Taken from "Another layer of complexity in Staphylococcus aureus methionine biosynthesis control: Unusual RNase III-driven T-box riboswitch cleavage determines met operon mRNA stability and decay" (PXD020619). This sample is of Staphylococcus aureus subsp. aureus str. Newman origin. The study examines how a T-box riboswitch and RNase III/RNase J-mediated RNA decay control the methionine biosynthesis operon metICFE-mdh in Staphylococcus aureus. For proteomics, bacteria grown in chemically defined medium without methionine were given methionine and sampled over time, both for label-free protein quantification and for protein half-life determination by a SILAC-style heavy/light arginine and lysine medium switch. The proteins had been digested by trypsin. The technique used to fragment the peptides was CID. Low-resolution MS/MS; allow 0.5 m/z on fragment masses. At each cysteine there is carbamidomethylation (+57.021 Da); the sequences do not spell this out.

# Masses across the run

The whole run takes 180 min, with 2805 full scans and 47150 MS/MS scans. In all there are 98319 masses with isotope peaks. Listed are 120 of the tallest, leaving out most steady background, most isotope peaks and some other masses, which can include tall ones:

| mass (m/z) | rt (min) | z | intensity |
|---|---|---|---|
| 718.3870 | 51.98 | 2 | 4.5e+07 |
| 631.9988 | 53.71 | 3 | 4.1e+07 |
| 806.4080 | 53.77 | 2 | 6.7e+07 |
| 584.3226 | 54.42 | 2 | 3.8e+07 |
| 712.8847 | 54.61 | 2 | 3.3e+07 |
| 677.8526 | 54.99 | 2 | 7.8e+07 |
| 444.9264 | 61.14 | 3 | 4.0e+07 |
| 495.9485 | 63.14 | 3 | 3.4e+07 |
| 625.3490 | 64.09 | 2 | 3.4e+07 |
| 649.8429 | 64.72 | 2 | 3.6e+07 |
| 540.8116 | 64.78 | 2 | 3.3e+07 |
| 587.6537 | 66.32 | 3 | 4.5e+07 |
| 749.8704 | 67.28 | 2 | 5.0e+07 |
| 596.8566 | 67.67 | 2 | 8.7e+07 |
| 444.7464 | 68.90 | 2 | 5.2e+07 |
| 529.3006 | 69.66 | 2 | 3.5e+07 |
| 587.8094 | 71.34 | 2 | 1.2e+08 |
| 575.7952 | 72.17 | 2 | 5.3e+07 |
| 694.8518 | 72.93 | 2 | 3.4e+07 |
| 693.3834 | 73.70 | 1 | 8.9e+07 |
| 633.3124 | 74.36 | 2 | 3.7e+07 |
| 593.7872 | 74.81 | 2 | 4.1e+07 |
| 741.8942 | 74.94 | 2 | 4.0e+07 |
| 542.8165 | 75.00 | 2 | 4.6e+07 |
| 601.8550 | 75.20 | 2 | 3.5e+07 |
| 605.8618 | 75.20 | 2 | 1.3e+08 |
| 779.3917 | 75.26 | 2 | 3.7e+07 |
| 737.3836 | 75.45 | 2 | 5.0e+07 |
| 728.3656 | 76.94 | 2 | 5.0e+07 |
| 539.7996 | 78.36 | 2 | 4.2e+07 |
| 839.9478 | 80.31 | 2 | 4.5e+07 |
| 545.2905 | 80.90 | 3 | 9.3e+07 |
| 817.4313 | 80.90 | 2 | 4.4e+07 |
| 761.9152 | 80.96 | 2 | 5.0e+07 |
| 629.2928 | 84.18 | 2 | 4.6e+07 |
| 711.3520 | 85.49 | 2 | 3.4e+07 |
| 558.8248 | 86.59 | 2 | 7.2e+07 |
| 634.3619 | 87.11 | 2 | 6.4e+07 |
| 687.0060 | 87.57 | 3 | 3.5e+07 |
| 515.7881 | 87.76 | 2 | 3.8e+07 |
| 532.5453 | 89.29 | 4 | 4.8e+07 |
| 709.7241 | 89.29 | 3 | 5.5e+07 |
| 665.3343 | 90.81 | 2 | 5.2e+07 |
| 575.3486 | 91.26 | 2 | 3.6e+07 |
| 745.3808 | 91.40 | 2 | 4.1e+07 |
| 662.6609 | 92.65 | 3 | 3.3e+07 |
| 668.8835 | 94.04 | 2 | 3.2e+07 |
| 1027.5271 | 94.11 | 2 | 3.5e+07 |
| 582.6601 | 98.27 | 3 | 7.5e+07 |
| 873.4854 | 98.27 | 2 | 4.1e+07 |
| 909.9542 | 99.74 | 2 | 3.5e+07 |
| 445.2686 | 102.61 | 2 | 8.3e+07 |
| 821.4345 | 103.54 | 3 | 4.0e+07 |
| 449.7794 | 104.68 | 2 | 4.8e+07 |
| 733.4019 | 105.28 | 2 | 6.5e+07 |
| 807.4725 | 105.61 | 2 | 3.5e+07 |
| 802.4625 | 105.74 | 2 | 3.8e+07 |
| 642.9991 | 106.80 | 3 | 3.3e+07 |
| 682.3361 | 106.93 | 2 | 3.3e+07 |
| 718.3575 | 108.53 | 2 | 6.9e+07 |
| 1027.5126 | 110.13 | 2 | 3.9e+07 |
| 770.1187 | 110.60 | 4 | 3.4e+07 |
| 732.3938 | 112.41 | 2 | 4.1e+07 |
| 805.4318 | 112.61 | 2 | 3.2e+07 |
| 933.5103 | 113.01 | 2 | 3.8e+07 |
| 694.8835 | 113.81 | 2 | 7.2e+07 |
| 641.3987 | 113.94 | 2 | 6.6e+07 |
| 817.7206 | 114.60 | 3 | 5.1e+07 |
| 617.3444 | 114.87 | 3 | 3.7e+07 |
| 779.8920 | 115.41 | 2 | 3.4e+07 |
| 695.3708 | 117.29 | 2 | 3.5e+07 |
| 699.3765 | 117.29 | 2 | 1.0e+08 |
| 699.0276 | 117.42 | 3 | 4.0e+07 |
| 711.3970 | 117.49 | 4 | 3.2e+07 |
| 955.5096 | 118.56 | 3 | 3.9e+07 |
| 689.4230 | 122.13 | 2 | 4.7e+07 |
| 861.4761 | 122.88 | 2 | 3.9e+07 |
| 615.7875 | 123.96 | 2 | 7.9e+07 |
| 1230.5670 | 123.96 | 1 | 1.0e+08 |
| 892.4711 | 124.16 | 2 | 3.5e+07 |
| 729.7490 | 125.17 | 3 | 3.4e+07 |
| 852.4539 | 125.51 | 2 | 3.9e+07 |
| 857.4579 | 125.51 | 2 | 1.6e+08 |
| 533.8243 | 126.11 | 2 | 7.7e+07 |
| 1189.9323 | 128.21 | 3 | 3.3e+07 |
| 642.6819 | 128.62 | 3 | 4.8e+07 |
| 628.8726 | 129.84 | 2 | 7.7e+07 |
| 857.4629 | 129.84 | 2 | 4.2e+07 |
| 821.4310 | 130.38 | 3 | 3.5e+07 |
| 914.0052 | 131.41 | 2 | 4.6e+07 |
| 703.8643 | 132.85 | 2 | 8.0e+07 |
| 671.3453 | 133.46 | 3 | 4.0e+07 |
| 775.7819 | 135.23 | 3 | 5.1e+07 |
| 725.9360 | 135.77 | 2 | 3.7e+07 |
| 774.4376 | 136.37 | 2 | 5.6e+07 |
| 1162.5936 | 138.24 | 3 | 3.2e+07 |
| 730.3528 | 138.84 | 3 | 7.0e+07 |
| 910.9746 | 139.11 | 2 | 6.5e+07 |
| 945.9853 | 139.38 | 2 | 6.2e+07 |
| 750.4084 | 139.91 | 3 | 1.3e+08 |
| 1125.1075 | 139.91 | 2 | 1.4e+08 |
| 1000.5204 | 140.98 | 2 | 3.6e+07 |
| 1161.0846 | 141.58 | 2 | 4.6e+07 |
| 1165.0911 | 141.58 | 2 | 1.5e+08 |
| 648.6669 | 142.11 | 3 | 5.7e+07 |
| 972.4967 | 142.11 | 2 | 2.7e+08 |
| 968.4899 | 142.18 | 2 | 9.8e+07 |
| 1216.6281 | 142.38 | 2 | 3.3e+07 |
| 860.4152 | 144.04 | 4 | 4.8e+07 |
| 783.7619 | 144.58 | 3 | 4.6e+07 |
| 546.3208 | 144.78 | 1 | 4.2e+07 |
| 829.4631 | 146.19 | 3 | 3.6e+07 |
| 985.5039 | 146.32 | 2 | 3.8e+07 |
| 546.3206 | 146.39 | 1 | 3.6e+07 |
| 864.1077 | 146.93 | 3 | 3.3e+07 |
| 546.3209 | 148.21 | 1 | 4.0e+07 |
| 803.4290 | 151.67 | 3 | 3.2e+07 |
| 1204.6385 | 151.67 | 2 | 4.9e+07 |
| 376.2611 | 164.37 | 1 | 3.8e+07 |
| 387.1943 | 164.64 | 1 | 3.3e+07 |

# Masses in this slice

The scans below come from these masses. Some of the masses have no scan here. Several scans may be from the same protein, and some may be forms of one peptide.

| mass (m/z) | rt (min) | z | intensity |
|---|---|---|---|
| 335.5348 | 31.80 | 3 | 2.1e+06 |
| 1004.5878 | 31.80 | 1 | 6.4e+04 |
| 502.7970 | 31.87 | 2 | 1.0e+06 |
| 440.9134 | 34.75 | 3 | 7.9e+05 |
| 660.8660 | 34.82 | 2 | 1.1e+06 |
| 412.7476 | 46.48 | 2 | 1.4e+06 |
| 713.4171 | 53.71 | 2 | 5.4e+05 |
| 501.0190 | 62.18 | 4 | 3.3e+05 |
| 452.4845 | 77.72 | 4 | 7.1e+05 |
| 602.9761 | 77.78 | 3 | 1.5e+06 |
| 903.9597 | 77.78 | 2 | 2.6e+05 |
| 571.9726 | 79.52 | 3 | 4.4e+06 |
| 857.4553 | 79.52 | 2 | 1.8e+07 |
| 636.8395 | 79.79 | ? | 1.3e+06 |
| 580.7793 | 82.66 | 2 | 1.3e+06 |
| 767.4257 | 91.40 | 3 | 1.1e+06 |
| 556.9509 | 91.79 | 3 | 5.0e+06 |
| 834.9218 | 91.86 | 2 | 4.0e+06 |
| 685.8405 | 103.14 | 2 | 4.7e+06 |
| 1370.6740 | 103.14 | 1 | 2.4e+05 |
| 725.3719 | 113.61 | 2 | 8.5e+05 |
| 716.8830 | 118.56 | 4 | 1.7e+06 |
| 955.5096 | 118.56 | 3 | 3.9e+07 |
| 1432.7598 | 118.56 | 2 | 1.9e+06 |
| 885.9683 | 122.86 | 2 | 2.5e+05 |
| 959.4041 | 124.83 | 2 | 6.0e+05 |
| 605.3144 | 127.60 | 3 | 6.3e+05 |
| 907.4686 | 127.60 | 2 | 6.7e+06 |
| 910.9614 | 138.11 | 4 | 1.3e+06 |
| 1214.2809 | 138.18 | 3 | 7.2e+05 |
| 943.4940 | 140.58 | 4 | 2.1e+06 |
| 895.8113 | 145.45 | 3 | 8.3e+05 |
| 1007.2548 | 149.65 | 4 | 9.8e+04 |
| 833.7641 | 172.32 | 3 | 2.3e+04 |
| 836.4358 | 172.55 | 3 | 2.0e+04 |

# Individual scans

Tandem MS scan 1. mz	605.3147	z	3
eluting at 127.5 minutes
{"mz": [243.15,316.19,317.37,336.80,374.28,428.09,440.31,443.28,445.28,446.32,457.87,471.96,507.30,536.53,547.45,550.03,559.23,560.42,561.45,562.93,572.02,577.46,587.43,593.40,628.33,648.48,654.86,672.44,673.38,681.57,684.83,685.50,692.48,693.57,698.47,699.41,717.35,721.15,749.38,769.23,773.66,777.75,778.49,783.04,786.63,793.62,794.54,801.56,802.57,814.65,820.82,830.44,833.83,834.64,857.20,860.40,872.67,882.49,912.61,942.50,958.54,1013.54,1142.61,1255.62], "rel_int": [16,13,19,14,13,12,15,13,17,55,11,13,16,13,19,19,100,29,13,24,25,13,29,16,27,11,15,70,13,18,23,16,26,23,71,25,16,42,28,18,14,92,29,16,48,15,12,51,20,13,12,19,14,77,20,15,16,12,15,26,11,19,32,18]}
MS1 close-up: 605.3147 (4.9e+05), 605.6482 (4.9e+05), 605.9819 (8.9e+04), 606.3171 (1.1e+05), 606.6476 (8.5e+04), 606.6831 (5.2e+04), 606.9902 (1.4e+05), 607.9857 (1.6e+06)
Peak labels: y3 +GLK (317.37), y4 +E (446.32), y6(2+) +LL (336.80), y7 +E (801.56), y8 +A (872.67), y13(2+) (721.15), y14(2+) +M (786.63), b2 +LE (243.15), b3 +M (374.28), b6 +PQV (698.47), b8 +DE (942.50), b8(2+) (471.96), b9 +A (1013.54), b9(2+) (507.30), b10 +E (1142.61), b10(2+) (572.02), b11 +L (1255.62), b11(2+) (628.33), b12(2+) +L (684.83), b13(2+) +E (749.38), b15(2+) +GL (834.64), b10-18(2+) (562.93), a4 (443.28), y10(2+) or y5 (559.23), y6 or y12(2+) (672.44), b14(2+) or y14-18(2+) (777.75), b6 13C (699.41), y7 13C (802.57)
Matches:
1. LEMPQVDEAELLEGLK, probability 0.99

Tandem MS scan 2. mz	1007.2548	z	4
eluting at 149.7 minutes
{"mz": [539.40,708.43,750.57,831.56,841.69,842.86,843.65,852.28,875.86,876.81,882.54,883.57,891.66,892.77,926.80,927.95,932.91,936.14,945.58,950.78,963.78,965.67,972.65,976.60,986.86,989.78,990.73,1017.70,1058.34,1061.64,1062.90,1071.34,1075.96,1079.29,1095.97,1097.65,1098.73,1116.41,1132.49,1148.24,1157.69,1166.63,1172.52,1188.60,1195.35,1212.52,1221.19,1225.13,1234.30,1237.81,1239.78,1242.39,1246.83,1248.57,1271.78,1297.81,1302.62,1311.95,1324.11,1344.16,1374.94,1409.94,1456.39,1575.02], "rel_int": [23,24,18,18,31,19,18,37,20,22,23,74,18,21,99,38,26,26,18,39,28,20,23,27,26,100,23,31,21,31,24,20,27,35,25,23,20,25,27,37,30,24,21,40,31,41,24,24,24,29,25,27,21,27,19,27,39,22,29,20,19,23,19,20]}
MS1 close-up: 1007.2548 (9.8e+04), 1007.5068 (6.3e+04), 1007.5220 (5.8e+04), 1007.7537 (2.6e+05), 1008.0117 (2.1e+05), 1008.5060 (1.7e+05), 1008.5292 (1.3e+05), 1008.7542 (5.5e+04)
Peak labels: no ion series assigned
Matches: unknown

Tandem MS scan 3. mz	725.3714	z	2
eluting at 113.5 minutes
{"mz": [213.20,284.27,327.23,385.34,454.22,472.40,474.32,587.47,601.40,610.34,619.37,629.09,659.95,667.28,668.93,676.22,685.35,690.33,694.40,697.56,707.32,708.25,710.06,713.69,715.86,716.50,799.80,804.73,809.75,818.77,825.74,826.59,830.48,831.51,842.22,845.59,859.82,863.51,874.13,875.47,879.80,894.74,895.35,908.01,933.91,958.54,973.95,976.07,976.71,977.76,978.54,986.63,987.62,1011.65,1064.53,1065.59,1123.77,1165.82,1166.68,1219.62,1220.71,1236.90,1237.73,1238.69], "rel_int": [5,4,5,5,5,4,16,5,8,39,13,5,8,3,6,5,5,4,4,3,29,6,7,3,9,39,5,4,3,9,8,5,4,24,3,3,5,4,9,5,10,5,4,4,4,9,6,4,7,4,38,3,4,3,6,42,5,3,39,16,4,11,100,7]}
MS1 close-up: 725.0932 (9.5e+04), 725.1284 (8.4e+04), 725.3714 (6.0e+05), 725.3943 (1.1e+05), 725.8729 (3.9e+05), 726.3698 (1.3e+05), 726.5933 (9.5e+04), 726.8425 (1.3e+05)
Peak labels: y3 +DGK[Label:13C(6)15N(2)] (327.23), y4 +F (474.32), y5 +I (587.47), y7 +DE (831.51), y8 +F (978.54), y9 +S (1065.59), y10 +T (1166.68), y11 +A (1237.73), y12(2+) +V (668.93), b2 +IV (213.20), b3 +A (284.27), b4 +T (385.34), b5 +S (472.40), b8 +FDE (863.51), b9 +I (976.71), b10 +F (1123.77), b11 +D (1238.69), y11-18 (1219.62), y11-18(2+) (610.34), y12-18(2+) (659.95), b6-18 (601.40), b8-18 (845.59), b9-18 (958.54), b6 or y11(2+) (619.37), b9 13C (977.76)
Matches:
1. IVATSFDEIFDGK[Label:13C(6)15N(2)], probability 0.99

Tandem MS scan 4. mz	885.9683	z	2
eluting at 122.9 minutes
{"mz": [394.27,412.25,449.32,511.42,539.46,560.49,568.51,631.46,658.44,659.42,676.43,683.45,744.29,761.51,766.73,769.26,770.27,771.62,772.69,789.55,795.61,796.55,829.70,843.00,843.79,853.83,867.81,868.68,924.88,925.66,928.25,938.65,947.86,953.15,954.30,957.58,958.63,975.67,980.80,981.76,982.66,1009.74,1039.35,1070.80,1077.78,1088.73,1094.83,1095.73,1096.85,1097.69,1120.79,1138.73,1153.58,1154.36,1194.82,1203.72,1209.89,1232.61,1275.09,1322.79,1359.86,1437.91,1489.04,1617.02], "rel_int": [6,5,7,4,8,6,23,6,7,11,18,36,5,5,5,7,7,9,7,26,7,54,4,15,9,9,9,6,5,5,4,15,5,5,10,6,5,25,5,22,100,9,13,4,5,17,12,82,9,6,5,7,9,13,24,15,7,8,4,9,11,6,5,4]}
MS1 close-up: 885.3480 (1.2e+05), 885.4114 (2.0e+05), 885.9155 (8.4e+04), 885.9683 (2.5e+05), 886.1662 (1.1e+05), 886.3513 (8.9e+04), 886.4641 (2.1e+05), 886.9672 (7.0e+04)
Peak labels: y3 +EQK[Label:13C(6)15N(2)] (412.25), y4 +V (511.42), y5 +G (568.51), y6 +D (683.45), y7 +L (796.55), y8 +W (982.66), y9 +L (1095.73), y10 +V (1194.82), y11 +Q (1322.79), y12 +D (1437.91), y14(2+) +GY (829.70), b4 (449.32), b6 +QV (676.43), b7 +L (789.55), b8 +W (975.67), b9 +L (1088.73), b10 +D (1203.72), b12 +GV (1359.86), b14 +EQ (1617.02), y3-18 (394.27), y9-18 (1077.78), y9-18(2+) (539.46), b5-17 (560.49), b6-18 (658.44), b6-17 (659.42), b7-18 (771.62), b8-18 (957.58), b9-18 (1070.80), a7 (761.51), y9 13C (1096.85)
Matches:
1. LGYDQVLWLDGVEQK[Label:13C(6)15N(2)], probability 0.90

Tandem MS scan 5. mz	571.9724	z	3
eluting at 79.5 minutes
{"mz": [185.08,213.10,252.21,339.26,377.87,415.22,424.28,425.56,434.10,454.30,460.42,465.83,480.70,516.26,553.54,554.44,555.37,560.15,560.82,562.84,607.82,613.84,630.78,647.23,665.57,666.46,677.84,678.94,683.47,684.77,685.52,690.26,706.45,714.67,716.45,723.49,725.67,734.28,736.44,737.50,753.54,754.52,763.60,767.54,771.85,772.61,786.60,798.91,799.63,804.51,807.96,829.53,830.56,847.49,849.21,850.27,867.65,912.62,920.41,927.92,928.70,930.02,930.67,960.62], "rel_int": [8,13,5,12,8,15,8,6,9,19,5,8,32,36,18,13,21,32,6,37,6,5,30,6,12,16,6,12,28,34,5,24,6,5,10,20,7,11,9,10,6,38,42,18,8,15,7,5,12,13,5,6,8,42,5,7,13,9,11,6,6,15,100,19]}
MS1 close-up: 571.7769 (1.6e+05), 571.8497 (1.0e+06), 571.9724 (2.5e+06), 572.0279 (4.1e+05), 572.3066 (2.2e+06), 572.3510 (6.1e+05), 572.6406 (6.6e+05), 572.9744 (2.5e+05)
Peak labels: y4 (454.30), y5 +T (555.37), y6 +Q (683.47), y7 +A (754.52), y7(2+) (377.87), y8 +L (867.65), y15(2+) (772.61), y16(2+) +A (807.96), b8 (734.28), b9 +L (847.49), b9(2+) (424.28), b10 +L (960.62), b10(2+) (480.70), b11(2+) +A (516.26), b13(2+) +QT (630.78), b15(2+) +NA (723.49), y2-17 (252.21), y7-18 (736.44), y15-18(2+) (763.60), b8-18 (716.45), b9-18 (829.53)
Matches:
1. VAGNYAASLLAQTNANK[Label:13C(6)15N(2)], probability 0.99

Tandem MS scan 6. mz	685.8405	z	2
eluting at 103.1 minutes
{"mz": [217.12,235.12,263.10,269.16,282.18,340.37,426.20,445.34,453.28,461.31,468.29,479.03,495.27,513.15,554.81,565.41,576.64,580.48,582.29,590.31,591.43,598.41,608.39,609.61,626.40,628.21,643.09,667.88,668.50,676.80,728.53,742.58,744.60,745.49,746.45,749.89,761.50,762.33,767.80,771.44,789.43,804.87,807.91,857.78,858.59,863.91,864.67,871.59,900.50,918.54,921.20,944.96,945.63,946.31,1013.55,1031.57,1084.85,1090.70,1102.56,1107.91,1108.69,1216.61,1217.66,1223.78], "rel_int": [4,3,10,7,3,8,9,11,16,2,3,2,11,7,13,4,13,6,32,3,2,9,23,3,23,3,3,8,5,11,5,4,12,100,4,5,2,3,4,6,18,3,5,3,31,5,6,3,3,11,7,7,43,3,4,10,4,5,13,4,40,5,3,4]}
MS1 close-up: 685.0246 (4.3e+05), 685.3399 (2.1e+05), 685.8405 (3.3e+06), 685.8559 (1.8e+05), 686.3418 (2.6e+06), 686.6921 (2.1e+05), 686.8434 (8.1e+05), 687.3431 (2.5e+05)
Peak labels: y2 +NK[Label:13C(6)15N(2)] (269.16), y3 +A (340.37), y4 +L (453.28), y5 +E (582.29), y6 +Y (745.49), y7 +L (858.59), y8 +S (945.63), y9 +Y (1108.69), y9(2+) (554.81), y10 +D (1223.78), b2 +FD (263.10), b3 +Y (426.20), b4 +S (513.15), b5 +L (626.40), b6 +Y (789.43), b7 +E (918.54), b8 +L (1031.57), b9 +A (1102.56), b10 +N (1216.61), y5-17 (565.41), y6-17 (728.53), y9-18 (1090.70), b4-18 (495.27), b5-18 (608.39), b6-18 (771.44), b7-18 (900.50), b8-18 (1013.55), a2 (235.12), a5 (598.41), p-18(2+) (676.80), y6 13C (746.45), b10 13C (1217.66)
Matches:
1. FDYSLYELANK[Label:13C(6)15N(2)], probability 0.99

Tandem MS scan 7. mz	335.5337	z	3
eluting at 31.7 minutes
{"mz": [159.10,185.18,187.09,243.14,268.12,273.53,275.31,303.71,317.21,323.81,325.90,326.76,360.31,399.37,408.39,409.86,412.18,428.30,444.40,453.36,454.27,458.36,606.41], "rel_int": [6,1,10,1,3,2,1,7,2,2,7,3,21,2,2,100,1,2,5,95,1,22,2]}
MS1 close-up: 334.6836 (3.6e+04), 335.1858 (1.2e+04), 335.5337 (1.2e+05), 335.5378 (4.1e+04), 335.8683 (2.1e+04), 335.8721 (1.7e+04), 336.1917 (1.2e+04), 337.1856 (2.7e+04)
Peak labels: y5 (606.41), y5(2+) (303.71), y6(2+) +L (360.31), y7(2+) +V (409.86), y8(2+) +S (453.36), b2 +VS (187.09), y8-18(2+) (444.40), a2 (159.10)
Matches:
1. VSVLGHVQR[Label:13C(6)15N(4)], probability 0.99

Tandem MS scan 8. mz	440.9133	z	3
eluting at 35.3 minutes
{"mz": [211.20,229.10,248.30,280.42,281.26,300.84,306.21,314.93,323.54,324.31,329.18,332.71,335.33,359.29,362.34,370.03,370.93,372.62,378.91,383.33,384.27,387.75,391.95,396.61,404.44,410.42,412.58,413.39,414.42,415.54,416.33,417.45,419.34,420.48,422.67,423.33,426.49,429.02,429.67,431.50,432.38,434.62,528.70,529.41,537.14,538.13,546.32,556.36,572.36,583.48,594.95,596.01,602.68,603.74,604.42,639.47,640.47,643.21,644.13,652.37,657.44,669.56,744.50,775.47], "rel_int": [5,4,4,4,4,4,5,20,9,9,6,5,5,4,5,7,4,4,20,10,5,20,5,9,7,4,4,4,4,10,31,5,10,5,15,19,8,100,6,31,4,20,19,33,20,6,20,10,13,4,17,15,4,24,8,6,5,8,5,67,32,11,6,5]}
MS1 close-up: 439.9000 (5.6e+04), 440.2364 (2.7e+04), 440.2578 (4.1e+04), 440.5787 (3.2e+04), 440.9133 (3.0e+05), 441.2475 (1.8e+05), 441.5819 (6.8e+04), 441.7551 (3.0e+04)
Peak labels: y3 +FGK[Label:13C(6)15N(2)] (359.29), y4 +G (416.33), y5 +L (529.41), y6 +Q (657.44), y7 +S (744.50), y8(2+) +T (423.33), y10(2+) +PN (528.70), b3 +QK[Label:13C(6)15N(2)]P (362.34), b7(2+) (396.61), b7-18(2+) (387.75), b10-18(2+) (546.32), y4 13C (417.45)
Matches:
1. QK[Label:13C(6)15N(2)]PNTSQLGFGK[Label:13C(6)15N(2)], probability 0.99

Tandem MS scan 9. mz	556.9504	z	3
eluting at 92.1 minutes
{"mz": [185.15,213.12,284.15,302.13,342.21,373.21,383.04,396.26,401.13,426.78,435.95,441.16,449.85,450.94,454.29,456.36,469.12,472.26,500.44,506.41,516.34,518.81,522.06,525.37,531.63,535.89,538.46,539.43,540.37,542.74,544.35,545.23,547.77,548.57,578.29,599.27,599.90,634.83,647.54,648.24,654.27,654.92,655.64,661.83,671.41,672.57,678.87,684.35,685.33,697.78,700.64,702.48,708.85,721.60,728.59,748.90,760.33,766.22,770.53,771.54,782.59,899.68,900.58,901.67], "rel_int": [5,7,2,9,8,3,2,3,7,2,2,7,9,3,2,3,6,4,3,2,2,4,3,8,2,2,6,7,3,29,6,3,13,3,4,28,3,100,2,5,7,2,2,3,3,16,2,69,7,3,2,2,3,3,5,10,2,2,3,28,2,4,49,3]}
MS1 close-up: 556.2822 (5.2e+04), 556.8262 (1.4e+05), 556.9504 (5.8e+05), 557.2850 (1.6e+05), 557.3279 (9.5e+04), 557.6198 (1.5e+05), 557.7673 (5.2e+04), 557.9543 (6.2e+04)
Peak labels: y6 (771.54), y8(2+) +FR[Label:13C(6)15N(4)] (542.74), y9(2+) +L (599.27), y10(2+) +A (634.83), b4 (401.13), b5 +A (472.26), b8(2+) +LFR[Label:13C(6)15N(4)] (449.85), y2 or b3 (302.13), y11(2+) or b12(2+) (684.35), y12(2+) or b13-18(2+) (748.90)
Matches:
1. DGEVALFR[Label:13C(6)15N(4)]PEENFK[Label:13C(6)15N(2)], probability 0.99

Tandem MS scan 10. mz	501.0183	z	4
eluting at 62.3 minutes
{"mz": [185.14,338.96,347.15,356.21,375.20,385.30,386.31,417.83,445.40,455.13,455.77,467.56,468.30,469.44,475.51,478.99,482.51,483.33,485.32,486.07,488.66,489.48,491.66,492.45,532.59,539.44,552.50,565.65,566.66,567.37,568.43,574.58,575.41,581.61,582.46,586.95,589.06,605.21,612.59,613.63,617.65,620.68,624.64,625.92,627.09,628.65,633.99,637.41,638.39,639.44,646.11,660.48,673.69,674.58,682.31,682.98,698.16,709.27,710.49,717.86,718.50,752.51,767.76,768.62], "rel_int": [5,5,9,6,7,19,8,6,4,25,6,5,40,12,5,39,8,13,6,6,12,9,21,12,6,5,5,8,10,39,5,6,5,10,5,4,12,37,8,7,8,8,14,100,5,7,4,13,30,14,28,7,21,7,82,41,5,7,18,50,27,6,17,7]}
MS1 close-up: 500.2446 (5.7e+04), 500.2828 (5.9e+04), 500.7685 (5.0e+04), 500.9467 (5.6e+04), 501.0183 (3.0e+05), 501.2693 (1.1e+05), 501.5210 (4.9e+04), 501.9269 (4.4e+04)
Peak labels: y1 +R[Label:13C(6)15N(4)] (185.14), y8(2+) (552.50), y9(2+) +F (625.92), y10(2+) +L (682.31), y11(2+) +A (717.86), y11(3+) (478.99), y15(3+) (612.59), b5 (567.37), b6 +A (638.39), b10(2+) (581.61), b11(2+) +E (646.11), b12(2+) +E (710.49), y3 or b4 (468.30), y12(2+) or b13(2+) (767.76), b5 13C (568.43), b6 13C (639.44)
Matches:
1. R[Label:13C(6)15N(4)]DGEVALFR[Label:13C(6)15N(4)]PEENFK[Label:13C(6)15N(2)]R[Label:13C(6)15N(4)], probability 0.99

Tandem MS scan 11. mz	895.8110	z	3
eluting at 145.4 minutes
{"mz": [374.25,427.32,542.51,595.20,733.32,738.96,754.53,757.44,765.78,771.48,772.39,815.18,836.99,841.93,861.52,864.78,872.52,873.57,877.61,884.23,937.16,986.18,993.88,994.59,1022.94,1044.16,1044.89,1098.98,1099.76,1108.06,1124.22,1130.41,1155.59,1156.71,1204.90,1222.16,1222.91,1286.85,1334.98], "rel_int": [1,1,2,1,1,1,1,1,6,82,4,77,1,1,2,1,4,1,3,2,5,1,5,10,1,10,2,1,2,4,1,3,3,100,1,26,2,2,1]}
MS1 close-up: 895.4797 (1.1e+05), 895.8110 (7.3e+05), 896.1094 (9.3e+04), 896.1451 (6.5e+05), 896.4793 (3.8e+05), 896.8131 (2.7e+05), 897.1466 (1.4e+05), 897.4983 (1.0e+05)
Peak labels: y15(2+) (872.52), y16(2+) +E (937.16), y17(2+) +D (994.59), y18(2+) +V (1044.16), y19(2+) +Q (1108.06), y20(2+) +P (1156.71), y20(3+) (771.48), y21(2+) +M (1222.16), y21(3+) (815.18), y22(2+) +E (1286.85), b20(2+) (1130.41)
Matches:
1. LEMPQVDEAELLEGLK[Label:13C(6)15N(2)]QLVDIER[Label:13C(6)15N(4)], probability 0.50
2. LEMPQVDEAELLEGLK[Label:13C(6)15N(2)]QLVDLER[Label:13C(6)15N(4)], probability 0.50
I/L variants: identical fragment masses.

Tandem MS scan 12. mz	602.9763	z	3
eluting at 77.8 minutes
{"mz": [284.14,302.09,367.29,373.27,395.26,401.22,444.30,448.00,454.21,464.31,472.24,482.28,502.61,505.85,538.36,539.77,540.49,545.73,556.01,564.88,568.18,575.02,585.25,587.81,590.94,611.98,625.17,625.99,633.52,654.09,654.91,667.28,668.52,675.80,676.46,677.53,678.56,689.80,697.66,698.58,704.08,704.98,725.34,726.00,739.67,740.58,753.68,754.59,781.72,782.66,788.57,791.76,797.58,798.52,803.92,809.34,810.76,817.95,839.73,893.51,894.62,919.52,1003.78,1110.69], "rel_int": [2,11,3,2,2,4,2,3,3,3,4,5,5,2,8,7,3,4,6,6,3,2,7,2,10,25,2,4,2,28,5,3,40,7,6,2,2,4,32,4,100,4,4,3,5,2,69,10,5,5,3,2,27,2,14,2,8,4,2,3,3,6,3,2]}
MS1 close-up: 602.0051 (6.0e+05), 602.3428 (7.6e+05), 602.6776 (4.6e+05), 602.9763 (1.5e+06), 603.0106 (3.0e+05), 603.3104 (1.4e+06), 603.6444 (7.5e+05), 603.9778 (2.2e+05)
Relative to scan 9, this peptide measures about 138.08 Da heavier. Shared peaks include that scan's b4 and b5. Moved by the same mass, divided by the ion's charge: that scan's y8(2+) to 611.98 (y9(2+) here), y9(2+) to 668.52 (y10(2+) here), y10(2+) to 704.08 (y11(2+) here).
Peak labels: y7 (919.52), y8(2+) +R (538.36), y9(2+) +F (611.98), y10(2+) +L (668.52), y11(2+) +A (704.08), y12(2+) +V (753.68), y13(2+) +E (817.95), b3 +DGE (302.09), b4 +V (401.22), b5 +A (472.24), b6 +L (585.25), b5-18 (454.21)
Matches:
1. DGEVALFRPEENFKR, probability 0.99

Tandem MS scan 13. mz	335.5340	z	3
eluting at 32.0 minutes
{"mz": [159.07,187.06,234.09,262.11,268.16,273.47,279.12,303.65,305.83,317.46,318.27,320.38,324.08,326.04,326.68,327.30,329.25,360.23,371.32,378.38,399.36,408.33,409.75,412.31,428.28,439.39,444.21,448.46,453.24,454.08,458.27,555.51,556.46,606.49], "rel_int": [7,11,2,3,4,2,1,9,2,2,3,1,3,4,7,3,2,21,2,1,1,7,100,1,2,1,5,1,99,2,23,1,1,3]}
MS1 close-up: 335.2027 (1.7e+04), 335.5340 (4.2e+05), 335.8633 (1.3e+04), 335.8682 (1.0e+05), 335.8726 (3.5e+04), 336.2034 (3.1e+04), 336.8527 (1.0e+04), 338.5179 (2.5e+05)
Same precursor as scan 7 and at about the same time. The peaks in common include that scan's b2, y5, y5(2+), y6(2+), y7(2+) and y8(2+).
Peak labels: y5 (606.49), y5(2+) (303.65), y6(2+) +L (360.23), y7(2+) +V (409.75), y8(2+) +S (453.24), b2 +VS (187.06), y8-18(2+) (444.21), b3-18 (268.16), a2 (159.07)
Matches:
1. VSVLGHVQR[Label:13C(6)15N(4)], probability 0.99

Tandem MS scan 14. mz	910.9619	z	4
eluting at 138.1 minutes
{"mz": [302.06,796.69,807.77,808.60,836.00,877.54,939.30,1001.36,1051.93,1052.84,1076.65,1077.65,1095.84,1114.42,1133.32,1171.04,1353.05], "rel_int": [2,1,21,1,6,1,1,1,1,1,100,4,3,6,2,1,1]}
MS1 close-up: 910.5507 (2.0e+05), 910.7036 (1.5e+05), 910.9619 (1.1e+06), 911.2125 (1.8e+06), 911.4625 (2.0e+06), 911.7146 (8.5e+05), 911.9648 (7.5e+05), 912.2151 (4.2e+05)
Peak labels: y21(2+) (1133.32), b2 +DW (302.06), y30(3+) or y20(2+) (1076.65)
Matches:
1. DWIPEGEGQSLYIR[Label:13C(6)15N(4)]PFVFATEGALGVGASHQYK[Label:13C(6)15N(2)], probability 0.60

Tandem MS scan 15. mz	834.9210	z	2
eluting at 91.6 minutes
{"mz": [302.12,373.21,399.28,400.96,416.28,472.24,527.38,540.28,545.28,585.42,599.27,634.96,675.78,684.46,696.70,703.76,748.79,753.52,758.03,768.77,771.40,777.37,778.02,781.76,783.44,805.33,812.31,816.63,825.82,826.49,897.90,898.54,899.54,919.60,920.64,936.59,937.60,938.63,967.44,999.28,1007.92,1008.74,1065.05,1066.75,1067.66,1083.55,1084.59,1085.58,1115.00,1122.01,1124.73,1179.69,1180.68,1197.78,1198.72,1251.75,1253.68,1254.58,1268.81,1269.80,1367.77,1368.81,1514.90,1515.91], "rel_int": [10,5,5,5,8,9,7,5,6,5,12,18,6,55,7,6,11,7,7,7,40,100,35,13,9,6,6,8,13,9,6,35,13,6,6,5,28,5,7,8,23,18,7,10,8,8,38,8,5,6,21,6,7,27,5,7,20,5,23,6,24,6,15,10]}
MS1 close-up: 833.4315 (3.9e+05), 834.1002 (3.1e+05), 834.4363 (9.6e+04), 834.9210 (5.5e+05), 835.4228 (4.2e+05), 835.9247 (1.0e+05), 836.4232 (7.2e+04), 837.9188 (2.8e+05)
Same neutral mass as scan 9, in a different charge state and at about the same time. Recurring here: scan 9's b5, y6, y9(2+) and y10(2+).
Peak labels: y3 +NFK[Label:13C(6)15N(2)] (416.28), y4 +E (545.28), y6 +PE (771.40), y7 +R[Label:13C(6)15N(4)] (937.60), y8 +F (1084.59), y9 +L (1197.78), y9(2+) (599.27), y10 +A (1268.81), y10(2+) (634.96), y13(2+) +GEV (777.37), b3 +DGE (302.12), b5 +VA (472.24), b6 +L (585.42), b8 +FR[Label:13C(6)15N(4)] (898.54), b10 +PE (1124.73), b11 +E (1253.68), b13 +NF (1514.90), y3-17 (399.28), y4-18 (527.38), y6-18 (753.52), y7-18 (919.60), y7-17 (920.64), y8-18 (1066.75), y9-18 (1179.69), y9-17 (1180.68), y10-17 (1251.75), a4 (373.21), y11(2+) or b12(2+) (684.46), y11 or b12 (1367.77), p-18(2+) (825.82), b8 13C (899.54), y7 13C (938.63), y8 13C (1085.58), y9 13C (1198.72), b11 13C (1254.58), y10 13C (1269.80), b13 13C (1515.91)
Matches:
1. DGEVALFR[Label:13C(6)15N(4)]PEENFK[Label:13C(6)15N(2)], probability 0.99

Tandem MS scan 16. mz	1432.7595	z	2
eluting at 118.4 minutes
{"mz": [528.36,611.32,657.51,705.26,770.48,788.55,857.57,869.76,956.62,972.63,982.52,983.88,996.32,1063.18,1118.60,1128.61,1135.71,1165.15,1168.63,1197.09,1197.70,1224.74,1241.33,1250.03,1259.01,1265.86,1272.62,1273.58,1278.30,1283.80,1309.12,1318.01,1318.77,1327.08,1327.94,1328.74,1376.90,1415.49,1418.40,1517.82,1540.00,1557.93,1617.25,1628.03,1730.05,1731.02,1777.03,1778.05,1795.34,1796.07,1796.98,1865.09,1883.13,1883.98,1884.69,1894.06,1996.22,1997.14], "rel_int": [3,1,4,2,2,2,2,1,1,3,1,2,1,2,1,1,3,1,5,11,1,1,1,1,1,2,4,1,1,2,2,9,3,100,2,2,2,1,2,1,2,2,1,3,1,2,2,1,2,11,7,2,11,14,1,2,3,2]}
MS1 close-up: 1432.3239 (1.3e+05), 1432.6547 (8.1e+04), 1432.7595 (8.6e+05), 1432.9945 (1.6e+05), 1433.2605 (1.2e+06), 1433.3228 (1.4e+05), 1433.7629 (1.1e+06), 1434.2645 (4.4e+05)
Peak labels: y9 (972.63), y10 +Y (1135.71), y11 +H (1272.62), y15 (1628.03), y17 +PA (1796.07), y18 +S (1883.13), y19 +I (1996.22), y23(2+) (1197.09), y25(2+) +PY (1327.08), b17 (1730.05), y14-17 (1540.00), y25-18(2+) (1318.01), y11 13C (1273.58), y17 13C (1796.98), y18 13C (1883.98), y19 13C (1997.14)
Matches:
1. IVPYGPIEISPAAQGVHYGQSVFEGLK[Label:13C(6)15N(2)], probability 0.90

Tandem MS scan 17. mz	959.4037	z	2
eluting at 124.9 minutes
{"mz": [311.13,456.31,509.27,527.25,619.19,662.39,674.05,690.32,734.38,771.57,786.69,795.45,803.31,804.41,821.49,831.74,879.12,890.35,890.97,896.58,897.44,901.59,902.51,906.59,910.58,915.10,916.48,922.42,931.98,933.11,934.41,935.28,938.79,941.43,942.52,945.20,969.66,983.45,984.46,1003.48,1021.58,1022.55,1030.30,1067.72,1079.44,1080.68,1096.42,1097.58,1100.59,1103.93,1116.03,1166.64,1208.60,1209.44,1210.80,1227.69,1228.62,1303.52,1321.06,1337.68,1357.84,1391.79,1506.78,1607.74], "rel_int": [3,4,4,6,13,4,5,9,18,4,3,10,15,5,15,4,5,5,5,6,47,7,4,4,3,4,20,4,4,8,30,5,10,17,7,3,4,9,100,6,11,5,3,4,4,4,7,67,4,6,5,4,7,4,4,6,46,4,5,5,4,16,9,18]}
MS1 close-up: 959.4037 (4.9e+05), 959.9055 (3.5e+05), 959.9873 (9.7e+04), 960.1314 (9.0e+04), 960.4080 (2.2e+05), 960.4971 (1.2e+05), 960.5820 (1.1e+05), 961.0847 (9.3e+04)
Peak labels: y4 (456.31), y5 +Y (619.19), y6 +D (734.38), y7 +Y (897.44), y8 +S (984.46), y9 +L (1097.58), y10 +M (1228.62), y11 +Y (1391.79), y12 +D (1506.78), y13 +T (1607.74), b2 +YF (311.13), b4 +TD (527.25), b5 +Y (690.32), b6 +M (821.49), b7 +L (934.41), b8 +S (1021.58), y13-18(2+) (795.45), b4-18 (509.27), b6-18 (803.31), b7-18 (916.48), b8-18 (1003.48), b9-18 (1166.64), a5 (662.39), b7 13C (935.28), b8 13C (1022.55)
Matches:
1. YFTDYMLSYDYDADK[Label:13C(6)15N(2)], probability 0.99

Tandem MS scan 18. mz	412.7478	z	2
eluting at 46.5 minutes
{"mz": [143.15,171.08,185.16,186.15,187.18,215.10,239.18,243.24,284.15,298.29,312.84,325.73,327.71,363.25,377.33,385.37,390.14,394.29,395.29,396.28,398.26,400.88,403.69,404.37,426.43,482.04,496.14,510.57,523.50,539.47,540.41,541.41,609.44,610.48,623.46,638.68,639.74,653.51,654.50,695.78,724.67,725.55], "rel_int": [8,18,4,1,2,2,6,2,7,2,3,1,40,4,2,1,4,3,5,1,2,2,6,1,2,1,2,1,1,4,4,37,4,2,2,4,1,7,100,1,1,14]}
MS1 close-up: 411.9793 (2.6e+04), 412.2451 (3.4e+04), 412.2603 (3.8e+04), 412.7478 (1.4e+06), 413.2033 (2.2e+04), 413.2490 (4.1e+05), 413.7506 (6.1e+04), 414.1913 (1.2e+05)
Peak labels: y1 +R[Label:13C(6)15N(4)] (185.16), y2 +L (298.29), y4 +EN (541.41), y5 +I (654.50), y5(2+) (327.71), y6 +A (725.55), y6(2+) (363.25), b2 +VA (171.08), b3 +I (284.15), y3-18 (394.29), a2 (143.15)
Matches:
1. VAIENLR[Label:13C(6)15N(4)], probability 0.98

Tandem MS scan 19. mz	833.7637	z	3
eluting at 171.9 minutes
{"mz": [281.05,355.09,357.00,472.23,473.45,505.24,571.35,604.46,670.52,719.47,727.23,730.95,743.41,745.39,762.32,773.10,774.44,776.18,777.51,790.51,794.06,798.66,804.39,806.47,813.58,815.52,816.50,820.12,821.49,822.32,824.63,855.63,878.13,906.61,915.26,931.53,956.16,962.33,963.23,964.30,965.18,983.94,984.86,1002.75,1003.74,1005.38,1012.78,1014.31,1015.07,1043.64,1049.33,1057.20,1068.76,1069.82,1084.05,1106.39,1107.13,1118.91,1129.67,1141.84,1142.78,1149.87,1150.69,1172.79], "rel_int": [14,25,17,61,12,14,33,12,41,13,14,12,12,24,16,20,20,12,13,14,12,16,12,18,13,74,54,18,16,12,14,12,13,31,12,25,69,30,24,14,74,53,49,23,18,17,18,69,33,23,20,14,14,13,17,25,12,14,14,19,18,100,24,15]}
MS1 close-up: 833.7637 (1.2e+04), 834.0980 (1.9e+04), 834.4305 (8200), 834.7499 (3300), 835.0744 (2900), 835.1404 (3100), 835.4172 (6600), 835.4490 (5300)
Peak labels: y4 (472.23), y5 +V (571.35), y6 +V (670.52), y11 (1141.84), y17(2+) (878.13), y21(2+) (1084.05), b7 (745.39), b8 +W (931.53), b11 +AGL (1172.79), b19(2+) (965.18), b20(2+) +V (1014.31), b18-18(2+) (906.61), b19-18(2+) (956.16), y11 13C (1142.78)
Matches:
1. DCGDLALWAGLSVGAETIVVPEVK, probability 0.90

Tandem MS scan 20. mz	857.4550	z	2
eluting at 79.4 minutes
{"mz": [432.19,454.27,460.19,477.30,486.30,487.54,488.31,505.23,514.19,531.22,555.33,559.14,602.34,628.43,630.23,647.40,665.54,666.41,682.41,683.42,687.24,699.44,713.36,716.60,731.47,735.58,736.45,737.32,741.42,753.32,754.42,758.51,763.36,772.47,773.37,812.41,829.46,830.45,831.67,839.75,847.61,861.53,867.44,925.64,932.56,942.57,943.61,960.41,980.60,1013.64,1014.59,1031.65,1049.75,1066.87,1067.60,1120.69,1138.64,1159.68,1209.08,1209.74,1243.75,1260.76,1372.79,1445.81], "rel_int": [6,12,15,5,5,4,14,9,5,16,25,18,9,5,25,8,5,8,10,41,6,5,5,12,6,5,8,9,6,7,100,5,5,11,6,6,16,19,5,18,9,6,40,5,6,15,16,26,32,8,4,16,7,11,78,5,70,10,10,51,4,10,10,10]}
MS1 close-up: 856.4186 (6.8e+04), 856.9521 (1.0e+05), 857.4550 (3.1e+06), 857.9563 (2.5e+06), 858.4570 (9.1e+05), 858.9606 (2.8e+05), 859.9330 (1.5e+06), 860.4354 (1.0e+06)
The same neutral mass as scan 5, in a different charge state and at about the same time. Shared peaks include scan 5's b9, b10, y4, y5, y6, y7, y8 and y15(2+).
Peak labels: y4 (454.27), y5 +T (555.33), y6 +Q (683.42), y7 +A (754.42), y8 +L (867.44), y9 +L (980.60), y10 +S (1067.60), y11 +A (1138.64), y12 +A (1209.74), y13 +Y (1372.79), y15(2+) +GN (772.47), b5 (505.23), b7 +AA (647.40), b9 +SL (847.61), b10 +L (960.41), b11 +A (1031.65), b12 +Q (1159.68), b13 +T (1260.76), b15 +NA (1445.81), y6-17 (666.41), y7-18 (736.45), y7-17 (737.32), y10-18 (1049.75), y11-18 (1120.69), b5-17 (488.31), b6-17 (559.14), b7-17 (630.23), b9-18 (829.46), b9-17 (830.45), b10-18 (942.57), b10-17 (943.61), b11-18 (1013.64), b13-17 (1243.75), a5 (477.30), a10 (932.56)
Matches:
1. VAGNYAASLLAQTNANK[Label:13C(6)15N(2)], probability 0.99

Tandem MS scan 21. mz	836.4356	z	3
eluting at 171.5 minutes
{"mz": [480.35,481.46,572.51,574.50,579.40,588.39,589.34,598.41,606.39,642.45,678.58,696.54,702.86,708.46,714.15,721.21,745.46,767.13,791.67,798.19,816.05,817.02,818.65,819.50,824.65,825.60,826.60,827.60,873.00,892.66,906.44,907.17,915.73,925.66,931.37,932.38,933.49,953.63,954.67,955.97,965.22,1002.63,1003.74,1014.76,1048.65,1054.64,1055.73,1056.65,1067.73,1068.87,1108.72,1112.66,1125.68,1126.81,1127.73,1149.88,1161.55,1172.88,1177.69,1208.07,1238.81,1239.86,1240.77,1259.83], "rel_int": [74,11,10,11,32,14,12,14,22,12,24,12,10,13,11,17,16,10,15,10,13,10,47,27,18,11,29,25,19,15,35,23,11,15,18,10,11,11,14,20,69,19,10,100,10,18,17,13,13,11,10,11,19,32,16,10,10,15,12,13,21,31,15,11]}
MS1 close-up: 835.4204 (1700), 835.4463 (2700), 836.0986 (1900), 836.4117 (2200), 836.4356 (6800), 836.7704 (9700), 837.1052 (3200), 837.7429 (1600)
Against scan 19, this peptide measures about 8.02 Da heavier. Shared peaks include scan 19's b7, b8, b19(2+) and b20(2+). Shifted by that mass: that scan's y4 to 480.35, y5 to 579.40, y6 to 678.58, y11 to 1149.88.
Peak labels: y4 (480.35), y5 +V (579.40), y6 +V (678.58), y7 +I (791.67), y8 +T (892.66), y11 +GAE (1149.88), b7 (745.46), b8 +W (931.37), b9 +A (1002.63), b14(2+) (708.46), b18(2+) (915.73), b19(2+) +V (965.22), b20(2+) +V (1014.76), b18-18(2+) (906.44), y4 13C (481.46), b8 13C (932.38), b9 13C (1003.74)
Matches:
1. DCGDLALWAGLSVGAETIVVPEVK[Label:13C(6)15N(2)], probability 0.90

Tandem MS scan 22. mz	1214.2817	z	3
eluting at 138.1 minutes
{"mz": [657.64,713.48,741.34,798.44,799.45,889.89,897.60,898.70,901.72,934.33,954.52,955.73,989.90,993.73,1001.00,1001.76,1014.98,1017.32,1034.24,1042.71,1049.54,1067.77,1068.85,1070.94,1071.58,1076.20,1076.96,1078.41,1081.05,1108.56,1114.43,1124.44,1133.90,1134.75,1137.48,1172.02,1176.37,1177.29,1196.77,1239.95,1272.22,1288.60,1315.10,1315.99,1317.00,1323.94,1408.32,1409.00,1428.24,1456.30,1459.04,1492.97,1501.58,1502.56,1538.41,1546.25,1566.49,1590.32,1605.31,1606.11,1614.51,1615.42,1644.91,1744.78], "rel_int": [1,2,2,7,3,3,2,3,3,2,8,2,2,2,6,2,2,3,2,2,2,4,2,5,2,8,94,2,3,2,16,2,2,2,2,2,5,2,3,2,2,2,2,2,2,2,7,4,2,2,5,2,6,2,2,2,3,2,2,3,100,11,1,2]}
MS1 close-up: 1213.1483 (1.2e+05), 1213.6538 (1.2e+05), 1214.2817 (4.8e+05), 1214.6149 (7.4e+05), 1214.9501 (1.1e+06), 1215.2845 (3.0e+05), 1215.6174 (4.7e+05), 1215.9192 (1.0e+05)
Peak labels: y7 (798.44), y8 +V (897.60), y9 +G (954.52), y10 +L (1067.77), y20(2+) (1076.96), y28(3+) (1001.00), y10-18 (1049.54), y7 13C (799.45), y10 13C (1068.85)
Matches:
1. DWIPEGEGQSLYIR[Label:13C(6)15N(4)]PFVFATEGALGVGASHQYK[Label:13C(6)15N(2)], probability 0.90

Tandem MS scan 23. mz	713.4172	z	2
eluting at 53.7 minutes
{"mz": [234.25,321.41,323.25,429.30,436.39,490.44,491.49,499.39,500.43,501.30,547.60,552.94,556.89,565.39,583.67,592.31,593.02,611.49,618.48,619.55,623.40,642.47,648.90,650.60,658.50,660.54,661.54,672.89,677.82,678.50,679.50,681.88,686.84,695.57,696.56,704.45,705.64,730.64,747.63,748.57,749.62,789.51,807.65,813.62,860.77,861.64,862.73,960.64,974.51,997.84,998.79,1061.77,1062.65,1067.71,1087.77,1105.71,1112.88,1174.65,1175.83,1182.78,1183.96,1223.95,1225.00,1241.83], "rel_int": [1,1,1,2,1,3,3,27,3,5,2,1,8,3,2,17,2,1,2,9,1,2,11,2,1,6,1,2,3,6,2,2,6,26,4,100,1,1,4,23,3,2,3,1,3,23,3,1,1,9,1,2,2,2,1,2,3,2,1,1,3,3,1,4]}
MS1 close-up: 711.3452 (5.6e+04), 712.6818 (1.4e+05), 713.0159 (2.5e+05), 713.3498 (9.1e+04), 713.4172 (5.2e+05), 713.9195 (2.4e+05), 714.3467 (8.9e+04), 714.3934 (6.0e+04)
Peak labels: y2 +K[Label:13C(6)15N(2)]R[Label:13C(6)15N(4)] (321.41), y4 +GI (491.49), y5 +Q (619.55), y6 +E (748.57), y7 +I (861.64), y8 +K[Label:13C(6)15N(2)] (997.84), y8(2+) (499.39), y9 +D (1112.88), y9(2+) (556.89), y10 +A (1183.96), y10(2+) (592.31), y11(2+) +I (648.90), b5 (565.39), b6 +I (678.50), b7 +E (807.65), b10 +QGI (1105.71), b11 +K[Label:13C(6)15N(2)] (1241.83), y8-18(2+) (490.44), b6-18 (660.54), b11-18 (1223.95), p-18(2+) (704.45), b6 13C (679.50), y6 13C (749.62), y7 13C (862.73), y8 13C (998.79), b11-18 13C (1225.00)
Matches:
1. EIADK[Label:13C(6)15N(2)]IEQGIK[Label:13C(6)15N(2)]R[Label:13C(6)15N(4)], probability 0.99

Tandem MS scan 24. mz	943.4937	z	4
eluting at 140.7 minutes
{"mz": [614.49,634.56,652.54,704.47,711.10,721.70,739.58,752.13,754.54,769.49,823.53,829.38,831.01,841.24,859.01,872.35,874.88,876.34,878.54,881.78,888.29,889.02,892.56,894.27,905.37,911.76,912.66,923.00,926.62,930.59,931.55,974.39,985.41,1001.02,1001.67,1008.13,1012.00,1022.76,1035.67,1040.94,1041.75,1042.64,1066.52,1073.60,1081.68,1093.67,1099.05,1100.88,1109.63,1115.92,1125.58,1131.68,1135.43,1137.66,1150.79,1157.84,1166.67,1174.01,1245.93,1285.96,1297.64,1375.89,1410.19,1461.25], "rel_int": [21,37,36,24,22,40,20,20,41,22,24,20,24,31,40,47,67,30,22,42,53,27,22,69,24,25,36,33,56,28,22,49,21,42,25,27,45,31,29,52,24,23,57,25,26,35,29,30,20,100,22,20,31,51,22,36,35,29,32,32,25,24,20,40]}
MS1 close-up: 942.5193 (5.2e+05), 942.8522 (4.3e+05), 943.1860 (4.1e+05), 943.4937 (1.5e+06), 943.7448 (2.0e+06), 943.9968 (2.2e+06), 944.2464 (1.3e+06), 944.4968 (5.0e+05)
Peak labels: y6 (652.54), y7 +S (739.58), y10 +AVI (1022.76), y11 +A (1093.67), b7 (823.53), b14(2+) (829.38), b15(2+) +E (894.27), b17(2+) +LT (1001.02)
Matches:
1. R[Label:13C(6)15N(4)]VSIDELFESYDK[Label:13C(6)15N(2)]GELTEVFGSGTAAVISPVGTLR[Label:13C(6)15N(4)], probability 0.85

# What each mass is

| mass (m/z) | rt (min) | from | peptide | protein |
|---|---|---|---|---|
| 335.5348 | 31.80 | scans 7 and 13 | VSVLGHVQR[Label:13C(6)15N(4)] | pfkA |
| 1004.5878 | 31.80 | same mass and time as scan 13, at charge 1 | VSVLGHVQR[Label:13C(6)15N(4)] | pfkA |
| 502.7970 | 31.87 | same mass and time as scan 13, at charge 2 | VSVLGHVQR[Label:13C(6)15N(4)] | pfkA |
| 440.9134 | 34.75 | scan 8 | QK[Label:13C(6)15N(2)]PNTSQLGFGK[Label:13C(6)15N(2)] | ilvE |
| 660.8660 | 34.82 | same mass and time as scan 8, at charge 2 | QK[Label:13C(6)15N(2)]PNTSQLGFGK[Label:13C(6)15N(2)] | ilvE |
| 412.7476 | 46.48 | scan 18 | VAIENLR[Label:13C(6)15N(4)] | pfkA |
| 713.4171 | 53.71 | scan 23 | EIADK[Label:13C(6)15N(2)]IEQGIK[Label:13C(6)15N(2)]R[Label:13C(6)15N(4)] | pfkA |
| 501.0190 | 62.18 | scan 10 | R[Label:13C(6)15N(4)]DGEVALFR[Label:13C(6)15N(4)]PEENFK[Label:13C(6)15N(2)]R[Label:13C(6)15N(4)] | ilvE |
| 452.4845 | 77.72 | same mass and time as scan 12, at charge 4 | DGEVALFRPEENFKR | ilvE |
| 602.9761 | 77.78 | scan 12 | DGEVALFRPEENFKR | ilvE |
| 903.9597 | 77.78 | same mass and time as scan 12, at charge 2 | DGEVALFRPEENFKR | ilvE |
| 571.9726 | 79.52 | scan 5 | VAGNYAASLLAQTNANK[Label:13C(6)15N(2)] | ilvE |
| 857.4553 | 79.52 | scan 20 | VAGNYAASLLAQTNANK[Label:13C(6)15N(2)] | ilvE |
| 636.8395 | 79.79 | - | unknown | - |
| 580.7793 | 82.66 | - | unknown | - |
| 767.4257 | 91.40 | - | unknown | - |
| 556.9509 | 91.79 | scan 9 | DGEVALFR[Label:13C(6)15N(4)]PEENFK[Label:13C(6)15N(2)] | ilvE |
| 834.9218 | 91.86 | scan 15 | DGEVALFR[Label:13C(6)15N(4)]PEENFK[Label:13C(6)15N(2)] | ilvE |
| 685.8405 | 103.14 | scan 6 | FDYSLYELANK[Label:13C(6)15N(2)] | pfkA |
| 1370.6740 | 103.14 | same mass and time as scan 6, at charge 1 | FDYSLYELANK[Label:13C(6)15N(2)] | pfkA |
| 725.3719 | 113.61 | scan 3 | IVATSFDEIFDGK[Label:13C(6)15N(2)] | pfkA |
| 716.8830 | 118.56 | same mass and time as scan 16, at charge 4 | IVPYGPIEISPAAQGVHYGQSVFEGLK[Label:13C(6)15N(2)] | ilvE |
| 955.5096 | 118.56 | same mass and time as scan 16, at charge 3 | IVPYGPIEISPAAQGVHYGQSVFEGLK[Label:13C(6)15N(2)] | ilvE |
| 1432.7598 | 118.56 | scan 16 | IVPYGPIEISPAAQGVHYGQSVFEGLK[Label:13C(6)15N(2)] | ilvE |
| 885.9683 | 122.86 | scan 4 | LGYDQVLWLDGVEQK[Label:13C(6)15N(2)] | ilvE |
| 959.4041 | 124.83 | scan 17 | YFTDYMLSYDYDADK[Label:13C(6)15N(2)] | ilvE |
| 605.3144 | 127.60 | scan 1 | LEMPQVDEAELLEGLK | ilvE |
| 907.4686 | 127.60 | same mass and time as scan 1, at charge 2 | LEMPQVDEAELLEGLK | ilvE |
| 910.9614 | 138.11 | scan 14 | DWIPEGEGQSLYIR[Label:13C(6)15N(4)]PFVFATEGALGVGASHQYK[Label:13C(6)15N(2)] (uncertain) | ilvE, if the peptide is right |
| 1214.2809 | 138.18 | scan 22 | DWIPEGEGQSLYIR[Label:13C(6)15N(4)]PFVFATEGALGVGASHQYK[Label:13C(6)15N(2)] | ilvE |
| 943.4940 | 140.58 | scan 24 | R[Label:13C(6)15N(4)]VSIDELFESYDK[Label:13C(6)15N(2)]GELTEVFGSGTAAVISPVGTLR[Label:13C(6)15N(4)] | ilvE |
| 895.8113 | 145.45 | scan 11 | LEMPQVDEAELLEGLK[Label:13C(6)15N(2)]QLVDIER[Label:13C(6)15N(4)] (I or L uncertain) | ilvE |
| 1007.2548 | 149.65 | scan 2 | unknown | - |
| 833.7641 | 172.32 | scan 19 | DCGDLALWAGLSVGAETIVVPEVK | pfkA |
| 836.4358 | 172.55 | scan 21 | DCGDLALWAGLSVGAETIVVPEVK[Label:13C(6)15N(2)] | pfkA |

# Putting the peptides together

- Scans 1, 4, 5, 8, 9, 10, 11, 12, 15, 16, 17, 20, 22 and 24: 12 peptides of Probable branched-chain-amino-acid aminotransferase (ilvE, P63512). These scans cover residues 15-41, 48-74, 78-93, 101-156, 197-228 and 279-313 of its 358 residues. Scan 14 may belong here too.
- Scans 3, 6, 7, 13, 18, 19, 21 and 23: 6 peptides of ATP-dependent 6-phosphofructokinase (pfkA, A6QHN3). These scans cover residues 84-90, 174-197, 202-213, 246-254, 293-305 and 309-319 of its 322 residues.